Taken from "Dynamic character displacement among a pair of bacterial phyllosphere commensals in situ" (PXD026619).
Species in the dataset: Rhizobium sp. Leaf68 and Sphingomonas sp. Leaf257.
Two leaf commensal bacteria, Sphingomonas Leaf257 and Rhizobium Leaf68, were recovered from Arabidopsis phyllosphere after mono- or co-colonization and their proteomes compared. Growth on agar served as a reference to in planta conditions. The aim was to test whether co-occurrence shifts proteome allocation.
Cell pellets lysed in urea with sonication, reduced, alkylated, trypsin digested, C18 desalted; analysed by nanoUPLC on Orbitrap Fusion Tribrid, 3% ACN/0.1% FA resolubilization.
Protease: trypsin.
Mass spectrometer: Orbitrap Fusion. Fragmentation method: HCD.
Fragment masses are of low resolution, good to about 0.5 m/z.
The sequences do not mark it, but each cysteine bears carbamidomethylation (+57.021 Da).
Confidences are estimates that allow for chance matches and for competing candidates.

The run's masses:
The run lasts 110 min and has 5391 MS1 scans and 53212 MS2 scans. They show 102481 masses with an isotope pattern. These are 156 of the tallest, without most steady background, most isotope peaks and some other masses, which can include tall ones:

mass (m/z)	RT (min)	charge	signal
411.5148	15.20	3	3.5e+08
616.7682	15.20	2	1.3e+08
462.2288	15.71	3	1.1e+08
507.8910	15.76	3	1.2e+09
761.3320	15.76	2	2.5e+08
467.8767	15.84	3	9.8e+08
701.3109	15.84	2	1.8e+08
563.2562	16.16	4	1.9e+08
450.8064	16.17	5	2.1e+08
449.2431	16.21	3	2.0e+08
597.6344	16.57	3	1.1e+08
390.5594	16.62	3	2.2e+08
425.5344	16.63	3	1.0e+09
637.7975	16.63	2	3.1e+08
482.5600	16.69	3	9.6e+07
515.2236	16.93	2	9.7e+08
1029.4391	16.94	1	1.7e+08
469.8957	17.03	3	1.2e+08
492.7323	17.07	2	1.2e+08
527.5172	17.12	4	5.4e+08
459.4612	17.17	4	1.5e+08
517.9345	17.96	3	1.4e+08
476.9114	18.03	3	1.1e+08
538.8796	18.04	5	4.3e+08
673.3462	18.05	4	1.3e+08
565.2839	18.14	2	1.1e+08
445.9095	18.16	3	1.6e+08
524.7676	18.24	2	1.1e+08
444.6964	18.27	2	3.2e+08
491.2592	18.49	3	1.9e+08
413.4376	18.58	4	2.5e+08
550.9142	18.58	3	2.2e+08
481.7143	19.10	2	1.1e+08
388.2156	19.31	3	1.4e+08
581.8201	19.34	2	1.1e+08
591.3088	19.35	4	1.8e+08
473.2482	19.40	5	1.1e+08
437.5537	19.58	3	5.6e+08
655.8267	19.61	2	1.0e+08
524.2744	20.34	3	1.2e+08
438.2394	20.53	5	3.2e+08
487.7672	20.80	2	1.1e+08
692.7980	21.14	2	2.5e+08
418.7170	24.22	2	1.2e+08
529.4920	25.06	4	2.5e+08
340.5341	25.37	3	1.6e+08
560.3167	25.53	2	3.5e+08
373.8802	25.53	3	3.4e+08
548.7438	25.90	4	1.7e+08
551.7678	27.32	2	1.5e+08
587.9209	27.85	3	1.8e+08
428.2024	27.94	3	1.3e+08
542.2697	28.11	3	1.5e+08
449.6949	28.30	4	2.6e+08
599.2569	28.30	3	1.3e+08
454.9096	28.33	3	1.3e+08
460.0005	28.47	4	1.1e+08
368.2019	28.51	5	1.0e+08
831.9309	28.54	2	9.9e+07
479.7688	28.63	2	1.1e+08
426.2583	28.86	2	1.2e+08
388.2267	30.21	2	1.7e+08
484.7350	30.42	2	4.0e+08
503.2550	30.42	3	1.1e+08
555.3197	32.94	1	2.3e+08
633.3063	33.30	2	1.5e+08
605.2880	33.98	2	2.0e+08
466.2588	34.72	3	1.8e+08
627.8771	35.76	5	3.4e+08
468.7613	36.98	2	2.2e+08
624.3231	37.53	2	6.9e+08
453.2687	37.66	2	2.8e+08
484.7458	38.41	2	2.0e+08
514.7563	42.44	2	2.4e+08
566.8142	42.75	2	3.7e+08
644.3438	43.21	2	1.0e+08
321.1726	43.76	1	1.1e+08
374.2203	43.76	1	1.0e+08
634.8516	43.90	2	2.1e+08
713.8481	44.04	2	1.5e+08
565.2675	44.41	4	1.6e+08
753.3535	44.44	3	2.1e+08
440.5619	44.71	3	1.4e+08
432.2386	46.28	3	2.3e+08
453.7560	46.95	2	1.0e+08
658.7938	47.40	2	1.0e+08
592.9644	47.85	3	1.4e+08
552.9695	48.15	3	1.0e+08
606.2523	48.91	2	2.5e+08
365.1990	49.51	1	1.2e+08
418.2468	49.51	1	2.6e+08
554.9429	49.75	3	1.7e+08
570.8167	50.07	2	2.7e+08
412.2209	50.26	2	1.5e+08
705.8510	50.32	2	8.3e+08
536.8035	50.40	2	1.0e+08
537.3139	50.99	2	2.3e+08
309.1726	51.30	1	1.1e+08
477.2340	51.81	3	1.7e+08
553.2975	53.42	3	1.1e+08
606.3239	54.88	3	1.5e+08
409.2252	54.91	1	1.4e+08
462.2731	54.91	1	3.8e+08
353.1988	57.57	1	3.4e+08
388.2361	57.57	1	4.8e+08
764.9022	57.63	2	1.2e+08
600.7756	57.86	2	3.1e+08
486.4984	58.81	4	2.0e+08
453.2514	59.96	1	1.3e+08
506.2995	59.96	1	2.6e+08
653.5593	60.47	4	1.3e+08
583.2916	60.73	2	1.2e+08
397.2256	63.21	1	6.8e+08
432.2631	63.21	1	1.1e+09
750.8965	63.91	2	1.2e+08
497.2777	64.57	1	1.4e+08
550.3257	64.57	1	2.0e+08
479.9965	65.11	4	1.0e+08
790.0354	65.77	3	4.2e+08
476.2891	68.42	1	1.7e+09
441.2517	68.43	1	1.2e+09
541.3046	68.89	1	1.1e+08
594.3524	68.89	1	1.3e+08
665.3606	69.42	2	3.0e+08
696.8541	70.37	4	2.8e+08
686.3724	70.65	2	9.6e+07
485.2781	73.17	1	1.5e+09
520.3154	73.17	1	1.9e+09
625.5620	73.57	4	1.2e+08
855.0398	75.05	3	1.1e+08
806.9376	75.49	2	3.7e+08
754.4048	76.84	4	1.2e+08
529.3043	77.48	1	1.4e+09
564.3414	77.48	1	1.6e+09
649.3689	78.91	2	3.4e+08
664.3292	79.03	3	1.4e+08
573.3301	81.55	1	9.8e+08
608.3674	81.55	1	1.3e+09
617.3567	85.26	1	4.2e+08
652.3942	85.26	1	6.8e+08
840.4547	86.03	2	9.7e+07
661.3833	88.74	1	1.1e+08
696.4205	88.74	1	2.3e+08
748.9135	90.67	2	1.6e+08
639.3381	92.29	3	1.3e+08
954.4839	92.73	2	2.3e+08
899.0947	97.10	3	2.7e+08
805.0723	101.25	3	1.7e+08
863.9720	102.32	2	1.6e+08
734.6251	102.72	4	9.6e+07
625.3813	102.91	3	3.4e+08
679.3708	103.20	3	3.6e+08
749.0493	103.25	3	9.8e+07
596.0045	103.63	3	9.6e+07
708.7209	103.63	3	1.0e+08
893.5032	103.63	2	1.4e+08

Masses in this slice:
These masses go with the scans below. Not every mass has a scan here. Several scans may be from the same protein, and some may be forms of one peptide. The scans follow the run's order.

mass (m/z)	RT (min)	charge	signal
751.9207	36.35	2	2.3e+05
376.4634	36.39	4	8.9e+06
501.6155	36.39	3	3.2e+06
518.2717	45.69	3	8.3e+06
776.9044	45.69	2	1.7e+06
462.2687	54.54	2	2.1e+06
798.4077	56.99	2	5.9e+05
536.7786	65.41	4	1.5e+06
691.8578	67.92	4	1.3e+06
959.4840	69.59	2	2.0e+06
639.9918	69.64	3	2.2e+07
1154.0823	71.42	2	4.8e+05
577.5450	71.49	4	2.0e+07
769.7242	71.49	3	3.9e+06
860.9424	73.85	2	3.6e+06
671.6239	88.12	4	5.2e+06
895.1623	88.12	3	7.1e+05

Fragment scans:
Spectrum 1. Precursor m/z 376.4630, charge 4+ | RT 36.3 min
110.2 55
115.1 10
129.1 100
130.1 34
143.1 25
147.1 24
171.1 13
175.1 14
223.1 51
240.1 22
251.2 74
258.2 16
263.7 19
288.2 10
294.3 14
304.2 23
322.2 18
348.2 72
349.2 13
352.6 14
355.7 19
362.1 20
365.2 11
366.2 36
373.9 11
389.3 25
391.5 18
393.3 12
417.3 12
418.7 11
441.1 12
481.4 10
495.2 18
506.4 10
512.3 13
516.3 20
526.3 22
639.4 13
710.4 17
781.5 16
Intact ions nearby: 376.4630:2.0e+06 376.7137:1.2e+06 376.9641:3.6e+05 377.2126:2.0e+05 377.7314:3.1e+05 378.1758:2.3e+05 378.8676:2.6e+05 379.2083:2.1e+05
Assigned peaks: H immonium at 110.2, y1-H2O at 129.1, y1 at 147.1, a2 at 223.1, b2 at 251.2, y2-H2O at 258.2, y4++ at 263.7, b3-H2O at 348.2, y6++ at 355.7, b3 at 366.2, y3 at 389.3, y7++ at 391.5, y8++ at 441.1, b4 at 495.2, y4 at 526.3, y5 at 639.4, y6 at 710.4, y7 at 781.5
Peptide: HLDEKVAALHLEK (99%)

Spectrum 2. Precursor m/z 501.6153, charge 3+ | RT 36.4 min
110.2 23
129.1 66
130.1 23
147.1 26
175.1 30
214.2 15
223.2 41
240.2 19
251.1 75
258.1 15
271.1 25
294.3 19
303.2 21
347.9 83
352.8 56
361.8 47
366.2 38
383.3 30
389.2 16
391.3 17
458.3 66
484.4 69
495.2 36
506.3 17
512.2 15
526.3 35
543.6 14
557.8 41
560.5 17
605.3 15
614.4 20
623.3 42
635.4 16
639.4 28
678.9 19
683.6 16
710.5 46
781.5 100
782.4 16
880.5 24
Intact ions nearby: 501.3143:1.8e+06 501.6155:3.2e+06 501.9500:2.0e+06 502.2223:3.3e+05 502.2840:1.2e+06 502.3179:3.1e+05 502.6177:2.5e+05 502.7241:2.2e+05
Same neutral mass as scan 1, at another charge and at about the same time. Shared peaks include scan 1's b4, y1, y3, y4, y5, y6, y7 and y7++.
Assigned peaks: y1-H2O at 129.1, y1 at 147.1, a2 at 223.2, b2 at 251.1, y2-H2O at 258.1, y8+++ at 294.3, b6-H2O++ at 352.8, b6++ at 361.8, b3 at 366.2, y3 at 389.2, y7++ at 391.3, b4 at 495.2, y4 at 526.3, b10++ at 557.8, y10-H2O++ at 560.5, b5-H2O or b11-H2O++ at 605.3, b11++ at 614.4, b5 at 623.3, y5 at 639.4, b12++ at 678.9, y12++ at 683.6, y6 at 710.5, y7 at 781.5, y7 isotope at 782.4, y8 at 880.5
Peptide: HLDEKVAALHLEK (99%)

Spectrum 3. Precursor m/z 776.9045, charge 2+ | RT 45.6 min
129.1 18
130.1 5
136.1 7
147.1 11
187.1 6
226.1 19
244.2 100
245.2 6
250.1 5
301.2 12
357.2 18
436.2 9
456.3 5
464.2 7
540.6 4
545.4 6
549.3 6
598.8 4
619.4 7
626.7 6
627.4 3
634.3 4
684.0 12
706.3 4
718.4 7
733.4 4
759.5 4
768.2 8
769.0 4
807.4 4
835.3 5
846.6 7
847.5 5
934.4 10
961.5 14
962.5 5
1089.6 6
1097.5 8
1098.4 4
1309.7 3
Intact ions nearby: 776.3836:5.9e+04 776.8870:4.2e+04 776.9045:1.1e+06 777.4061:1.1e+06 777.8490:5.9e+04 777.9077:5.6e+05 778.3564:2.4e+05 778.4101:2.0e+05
Assigned peaks: y1-H2O at 129.1, Y immonium at 136.1, y1 at 147.1, b2 at 187.1, y2-H2O at 226.1, y2 at 244.2, b3 at 301.2, y3 at 357.2, a4 at 436.2, y4 at 456.3, b4 at 464.2, y9++ at 545.4, b9++ at 549.3, b10++ at 598.8, y5 at 619.4, y11++ at 684.0, b6 at 706.3, y6 at 718.4, prec-H2O++ at 768.2, a7 at 807.4, b7 at 835.3, b8 at 934.4, y8 at 961.5, y8 isotope at 962.5, y9 at 1089.6, b9 at 1097.5, b9 isotope at 1098.4, b11 at 1309.7
Peptide: GENYKNEVYVLPK (99%)

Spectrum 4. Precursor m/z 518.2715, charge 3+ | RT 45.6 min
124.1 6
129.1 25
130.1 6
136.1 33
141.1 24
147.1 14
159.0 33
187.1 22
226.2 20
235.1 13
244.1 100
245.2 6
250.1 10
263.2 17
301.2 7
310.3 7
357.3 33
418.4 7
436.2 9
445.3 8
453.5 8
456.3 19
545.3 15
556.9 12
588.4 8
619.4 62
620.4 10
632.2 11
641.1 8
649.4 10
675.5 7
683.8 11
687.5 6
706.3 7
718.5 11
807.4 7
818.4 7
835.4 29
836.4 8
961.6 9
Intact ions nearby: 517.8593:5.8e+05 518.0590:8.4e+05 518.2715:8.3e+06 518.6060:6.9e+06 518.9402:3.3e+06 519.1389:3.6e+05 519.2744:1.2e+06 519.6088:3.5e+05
The same neutral mass as scan 3, at another charge and at about the same time. Shared peaks include scan 3's y2, y3, y4, y5, y6, y8, y9++ and y11++.
Assigned peaks: y1-H2O at 129.1, Y immonium at 136.1, y1 at 147.1, a2 at 159.0, b2 at 187.1, y2-H2O at 226.2, y2 at 244.1, b3 at 301.2, y5++ at 310.3, y3 at 357.3, a4 at 436.2, y4 at 456.3, y9++ at 545.3, y5 at 619.4, y5 isotope at 620.4, y11++ at 683.8, b6 at 706.3, y6 at 718.5, a7 at 807.4, b7-NH3 at 818.4, b7 at 835.4, b7 isotope at 836.4, y8 at 961.6
Peptide: GENYKNEVYVLPK (99%)

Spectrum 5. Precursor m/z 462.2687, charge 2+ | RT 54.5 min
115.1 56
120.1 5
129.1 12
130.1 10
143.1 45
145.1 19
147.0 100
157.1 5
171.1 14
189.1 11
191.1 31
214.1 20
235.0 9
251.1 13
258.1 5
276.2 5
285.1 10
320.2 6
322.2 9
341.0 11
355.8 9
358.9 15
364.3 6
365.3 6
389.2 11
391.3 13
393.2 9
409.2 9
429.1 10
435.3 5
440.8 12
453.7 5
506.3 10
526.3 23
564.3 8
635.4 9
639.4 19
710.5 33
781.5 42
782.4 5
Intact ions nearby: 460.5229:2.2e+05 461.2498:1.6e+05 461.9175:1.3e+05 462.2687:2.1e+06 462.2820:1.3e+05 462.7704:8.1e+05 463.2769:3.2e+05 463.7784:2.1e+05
Against scan 1, this peptide measures about 579.30 Da lighter. Recurring here: that scan's y1, y3, y4, y5, y6, y6++, y7 and y7++.
Assigned peaks: a1 at 115.1, y1-H2O at 129.1, b1 at 143.1, y1 at 147.0, b2 at 214.1, y2-H2O at 258.1, y2 at 276.2, b3 at 285.1, y5++ at 320.2, y6++ at 355.8, y3 at 389.2, y7++ at 391.3, y4 at 526.3, y5 at 639.4, y6 at 710.5, y7 at 781.5, y7 isotope at 782.4
Peptide: (carb)-VAALHLEK (85%)

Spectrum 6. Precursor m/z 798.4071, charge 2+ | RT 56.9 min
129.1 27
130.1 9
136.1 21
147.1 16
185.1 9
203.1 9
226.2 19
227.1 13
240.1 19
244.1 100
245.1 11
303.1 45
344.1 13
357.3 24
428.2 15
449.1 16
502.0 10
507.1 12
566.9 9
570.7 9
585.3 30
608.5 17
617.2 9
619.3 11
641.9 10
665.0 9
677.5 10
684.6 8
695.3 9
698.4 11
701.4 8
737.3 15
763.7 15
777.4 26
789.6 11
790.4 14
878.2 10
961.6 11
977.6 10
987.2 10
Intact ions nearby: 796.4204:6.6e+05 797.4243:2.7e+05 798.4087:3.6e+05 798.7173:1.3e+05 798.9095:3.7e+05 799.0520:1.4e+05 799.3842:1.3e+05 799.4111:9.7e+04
Against scan 3, this peptide measures about 43.01 Da heavier. The peaks in common include scan 3's y1, y2, y3, y5 and y8. Shifted by that mass: scan 3's b3 to 344.1, b4 to 507.1, b7 to 878.2, b8 to 977.6.
Assigned peaks: y1-H2O at 129.1, Y immonium at 136.1, y1 at 147.1, y2-H2O at 226.2, y2 at 244.1, b3 at 344.1, y3 at 357.3, b4 at 507.1, b5-H2O at 617.2, y5 at 619.3, y6-NH3 at 701.4, prec-H2O++ at 789.6, b7 at 878.2, y8 at 961.6, b8 at 977.6
Peptide: (carb)-GENYKNEVYVLPK (90%)

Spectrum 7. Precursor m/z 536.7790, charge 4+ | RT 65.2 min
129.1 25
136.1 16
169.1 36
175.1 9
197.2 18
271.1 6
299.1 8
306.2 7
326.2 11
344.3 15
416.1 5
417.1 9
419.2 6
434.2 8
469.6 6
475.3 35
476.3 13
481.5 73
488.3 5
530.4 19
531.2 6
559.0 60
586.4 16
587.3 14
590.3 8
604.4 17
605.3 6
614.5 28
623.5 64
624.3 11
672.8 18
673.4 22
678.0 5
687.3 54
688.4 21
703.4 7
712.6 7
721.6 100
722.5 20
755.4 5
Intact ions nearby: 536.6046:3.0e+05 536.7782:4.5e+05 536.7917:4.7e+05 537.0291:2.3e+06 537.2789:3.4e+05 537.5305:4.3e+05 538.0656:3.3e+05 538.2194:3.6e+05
Assigned peaks: Y immonium at 136.1, y1 at 175.1, b3 at 271.1, y5++ at 344.3, b4-NH3 at 417.1, b4 at 434.2, y3 at 475.3, y3 isotope at 476.3, y12+++ at 481.5, b5-NH3 or y8++ at 530.4, y9++ at 559.0, b6-H2O at 586.4, y4 at 590.3, b6 at 604.4, b6 isotope at 605.3, y10-H2O++ at 614.5, y10++ at 623.5, y11++ or y18+++ at 672.8, y5 at 687.3, y5 isotope at 688.4, b7 at 703.4, y12-H2O++ at 712.6, y12++ at 721.6
Peptide: QAAYIGVPVEGPFKPDHYR (99%)

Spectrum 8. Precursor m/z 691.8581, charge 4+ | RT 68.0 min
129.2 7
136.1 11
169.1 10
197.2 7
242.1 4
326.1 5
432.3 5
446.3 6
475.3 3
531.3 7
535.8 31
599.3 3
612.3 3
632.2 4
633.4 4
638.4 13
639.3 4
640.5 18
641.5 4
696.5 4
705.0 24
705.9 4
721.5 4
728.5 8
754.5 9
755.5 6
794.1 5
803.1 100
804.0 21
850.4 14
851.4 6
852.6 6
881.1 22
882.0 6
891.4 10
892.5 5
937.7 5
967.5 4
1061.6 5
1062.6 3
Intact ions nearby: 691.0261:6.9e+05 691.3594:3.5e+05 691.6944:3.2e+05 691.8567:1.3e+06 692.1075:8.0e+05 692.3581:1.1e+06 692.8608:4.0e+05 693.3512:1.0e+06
Assigned peaks: Y immonium at 136.1, b8++ at 446.3, b10++ at 531.3, y13+++ at 535.8, y4 at 638.4, y10++ at 640.5, y11++ at 705.0, b7 at 728.5, y12++ at 754.5, y13-H2O++ at 794.1, y13++ at 803.1, y6 at 850.4, y6 isotope at 851.4, y14++ at 852.6, y15++ at 881.1, b8 at 891.4, b8 isotope at 892.5, y16++ at 937.7, b10 at 1061.6, b10 isotope at 1062.6
Peptide: LSEKQAAYIGVPVEGPFKPDHYRY (99%)

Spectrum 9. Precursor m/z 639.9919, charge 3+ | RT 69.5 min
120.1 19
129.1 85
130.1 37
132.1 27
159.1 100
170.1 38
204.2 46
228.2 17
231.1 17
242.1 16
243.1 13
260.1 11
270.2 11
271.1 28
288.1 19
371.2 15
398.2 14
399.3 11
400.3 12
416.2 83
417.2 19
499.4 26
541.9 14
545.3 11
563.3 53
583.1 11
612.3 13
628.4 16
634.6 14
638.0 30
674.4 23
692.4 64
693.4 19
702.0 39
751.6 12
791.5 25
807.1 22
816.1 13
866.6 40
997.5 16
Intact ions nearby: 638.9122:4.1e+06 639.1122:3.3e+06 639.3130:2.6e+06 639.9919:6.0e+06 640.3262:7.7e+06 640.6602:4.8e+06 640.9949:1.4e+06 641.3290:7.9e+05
Assigned peaks: F immonium at 120.1, y1-H2O at 129.1, W immonium at 159.1, y2 at 204.2, a2 at 260.1, b2-H2O at 270.2, b2 at 288.1, b6++ at 371.2, y4-H2O at 398.2, y4 at 416.2, y5-H2O at 545.3, y5 at 563.3, y12++ at 638.0, y6-H2O at 674.4, y6 at 692.4, y6 isotope at 693.4, y13++ at 702.0, y14++ at 751.6, y7 at 791.5, y15-H2O++ at 807.1, y15++ at 816.1, y16++ at 866.6, b9-NH3 at 997.5
Peptide: WTEVKPGTDLVEFPDGK (99%)

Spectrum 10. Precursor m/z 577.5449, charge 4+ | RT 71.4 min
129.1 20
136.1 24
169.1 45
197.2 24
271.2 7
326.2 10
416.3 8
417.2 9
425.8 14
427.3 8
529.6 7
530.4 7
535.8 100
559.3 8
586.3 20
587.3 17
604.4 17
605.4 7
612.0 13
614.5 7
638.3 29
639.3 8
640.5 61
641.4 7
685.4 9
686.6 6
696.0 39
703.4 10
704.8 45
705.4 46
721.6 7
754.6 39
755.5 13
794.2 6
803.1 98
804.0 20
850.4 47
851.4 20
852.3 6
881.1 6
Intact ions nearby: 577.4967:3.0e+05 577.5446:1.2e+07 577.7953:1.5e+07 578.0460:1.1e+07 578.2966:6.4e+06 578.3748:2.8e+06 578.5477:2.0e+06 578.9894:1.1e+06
Relative to scan 7, this peptide measures about 163.06 Da heavier. The peaks in common include scan 7's b3, b6 and b7. Moved by the same mass, divided by the ion's charge: scan 7's y3 to 638.3 (y4 here), y5 to 850.4 (y6 here), y5++ to 425.8 (y6++ here), y9++ to 640.5 (y10++ here), y10++ to 704.8 (y11++ here).
Assigned peaks: Y immonium at 136.1, b3 at 271.2, b4-H2O at 416.3, b4-NH3 at 417.2, y6++ at 425.8, y10+++ at 427.3, b5-NH3 at 530.4, y13+++ at 535.8, b6-H2O at 586.3, b6 at 604.4, b6 isotope at 605.4, y9++ at 612.0, y4 at 638.3, y4 isotope at 639.3, y10++ at 640.5, b7-H2O at 685.4, y11-H2O++ at 696.0, b7 at 703.4, y11++ at 704.8, y12++ at 754.6, y13-H2O++ at 794.2, y13++ at 803.1, y6 at 850.4, y6 isotope at 851.4, y15++ at 881.1
Peptide: QAAYIGVPVEGPFKPDHYRY (99%)

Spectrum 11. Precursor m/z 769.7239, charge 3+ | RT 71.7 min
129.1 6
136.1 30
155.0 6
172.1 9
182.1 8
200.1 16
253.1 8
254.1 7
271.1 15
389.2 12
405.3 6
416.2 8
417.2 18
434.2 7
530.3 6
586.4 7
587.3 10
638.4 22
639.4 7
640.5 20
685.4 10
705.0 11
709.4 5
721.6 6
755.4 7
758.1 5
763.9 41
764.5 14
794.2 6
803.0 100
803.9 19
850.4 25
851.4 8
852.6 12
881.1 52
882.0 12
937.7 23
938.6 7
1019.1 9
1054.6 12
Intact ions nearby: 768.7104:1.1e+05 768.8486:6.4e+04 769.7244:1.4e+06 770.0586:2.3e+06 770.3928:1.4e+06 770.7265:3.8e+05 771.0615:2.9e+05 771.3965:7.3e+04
Same neutral mass as scan 10, at another charge and at about the same time. Recurring here: that scan's b3, y4, y6, y10++, y11++, y13++ and y15++.
Assigned peaks: Y immonium at 136.1, a2 at 172.1, b2 at 200.1, b3-H2O at 253.1, b3 at 271.1, b4-H2O at 416.2, b4-NH3 at 417.2, b4 at 434.2, b5-NH3 at 530.3, b6-H2O at 586.4, b6-NH3 at 587.3, y4 at 638.4, y4 isotope at 639.4, y10++ at 640.5, b7-H2O at 685.4, y11++ at 705.0, b19+++ at 709.4, prec-H2O+++ at 763.9, y13++ at 803.0, y6 at 850.4, y6 isotope at 851.4, y14++ at 852.6, y15++ at 881.1, y16++ at 937.7, y17++ at 1019.1, y18++ or b19-H2O++ at 1054.6
Peptide: QAAYIGVPVEGPFKPDHYRY (99%)

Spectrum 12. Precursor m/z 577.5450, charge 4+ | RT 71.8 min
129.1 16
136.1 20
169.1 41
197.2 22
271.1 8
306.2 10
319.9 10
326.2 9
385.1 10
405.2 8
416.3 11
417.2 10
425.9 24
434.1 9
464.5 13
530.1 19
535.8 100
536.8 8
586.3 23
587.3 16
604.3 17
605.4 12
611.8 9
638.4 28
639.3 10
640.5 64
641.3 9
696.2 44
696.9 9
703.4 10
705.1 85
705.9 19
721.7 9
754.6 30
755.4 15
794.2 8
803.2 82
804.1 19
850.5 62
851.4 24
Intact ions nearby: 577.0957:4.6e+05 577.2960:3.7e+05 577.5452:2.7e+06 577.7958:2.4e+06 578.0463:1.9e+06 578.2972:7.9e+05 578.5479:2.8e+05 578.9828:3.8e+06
Same precursor as scan 10 and at about the same time. The peaks in common include that scan's y6, y6++, y9++, y10++, y11++, y12++, y13++ and y13+++.
Assigned peaks: Y immonium at 136.1, b3 at 271.1, y4++ at 319.9, b4-H2O at 416.3, y6++ at 425.9, b4 at 434.1, y13+++ at 535.8, b6-H2O at 586.3, b6 at 604.3, y9++ at 611.8, y4 at 638.4, y4 isotope at 639.3, y10++ at 640.5, b7 at 703.4, y11++ at 705.1, y12++ at 754.6, y13++ at 803.2, y6 at 850.5, y6 isotope at 851.4
Peptide: QAAYIGVPVEGPFKPDHYRY (99%)

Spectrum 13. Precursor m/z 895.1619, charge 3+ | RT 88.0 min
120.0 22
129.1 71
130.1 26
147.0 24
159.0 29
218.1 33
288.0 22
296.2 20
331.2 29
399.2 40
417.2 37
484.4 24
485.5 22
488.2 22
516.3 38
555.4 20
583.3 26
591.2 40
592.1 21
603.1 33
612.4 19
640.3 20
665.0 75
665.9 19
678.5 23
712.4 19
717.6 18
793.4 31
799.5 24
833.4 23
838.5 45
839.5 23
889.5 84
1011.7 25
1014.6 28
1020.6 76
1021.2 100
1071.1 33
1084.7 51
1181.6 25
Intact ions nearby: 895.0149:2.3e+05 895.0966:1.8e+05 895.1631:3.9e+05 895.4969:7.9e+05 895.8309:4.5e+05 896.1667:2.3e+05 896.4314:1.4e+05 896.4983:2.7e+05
Relative to scan 9, the neutral mass is about 765.51 Da heavier. Recurring here: scan 9's b2. Shifted by that mass, divided by the ion's charge: scan 9's y4 to 1181.6 (y11 here), y12++ to 1020.6 (y19++ here).
Assigned peaks: F immonium at 120.0, y1-H2O at 129.1, y1 at 147.0, W immonium at 159.0, y2 at 218.1, b2 at 288.0, y3 at 331.2, b3-H2O at 399.2, b3 at 417.2, a4 at 488.2, b4 at 516.3, y12++ at 665.0, b12++ at 678.5, y22+++ at 799.5, y23+++ at 833.4, prec-H2O+++ at 889.5, y19-H2O++ at 1011.7, b9 or b18++ at 1014.6, y19++ at 1020.6, b19++ at 1071.1, y10 or y20++ at 1084.7, y11 at 1181.6
Peptide: WTEVKPGTDLVEFPDGKQIIVLAK (99%)

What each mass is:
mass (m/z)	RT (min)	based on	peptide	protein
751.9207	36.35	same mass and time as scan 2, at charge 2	HLDEKVAALHLEK	ahcY
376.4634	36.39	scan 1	HLDEKVAALHLEK	ahcY
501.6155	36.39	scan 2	HLDEKVAALHLEK	ahcY
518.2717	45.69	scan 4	GENYKNEVYVLPK	ahcY
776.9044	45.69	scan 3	GENYKNEVYVLPK	ahcY
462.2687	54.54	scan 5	(carb)-VAALHLEK	ahcY
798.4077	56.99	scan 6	(carb)-GENYKNEVYVLPK	ahcY
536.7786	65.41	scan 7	QAAYIGVPVEGPFKPDHYR	ahcY
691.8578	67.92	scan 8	LSEKQAAYIGVPVEGPFKPDHYRY	ahcY
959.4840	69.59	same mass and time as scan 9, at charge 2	WTEVKPGTDLVEFPDGK	ahcY
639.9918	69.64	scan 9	WTEVKPGTDLVEFPDGK	ahcY
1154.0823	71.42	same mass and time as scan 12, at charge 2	QAAYIGVPVEGPFKPDHYRY	ahcY
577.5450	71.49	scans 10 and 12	QAAYIGVPVEGPFKPDHYRY	ahcY
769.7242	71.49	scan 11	QAAYIGVPVEGPFKPDHYRY	ahcY
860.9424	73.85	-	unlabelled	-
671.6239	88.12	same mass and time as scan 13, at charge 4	WTEVKPGTDLVEFPDGKQIIVLAK	ahcY
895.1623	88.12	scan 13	WTEVKPGTDLVEFPDGKQIIVLAK	ahcY

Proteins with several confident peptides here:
- Scans 1, 2, 3, 4, 5, 6, 7, 8, 9, 10, 11, 12 and 13: 8 peptides of Adenosylhomocysteinase (ahcY, A0ABU5LNU6, Sphingomonas sanguinis). These scans cover residues 358-381, 416-441 and 449-472 of its 472 residues.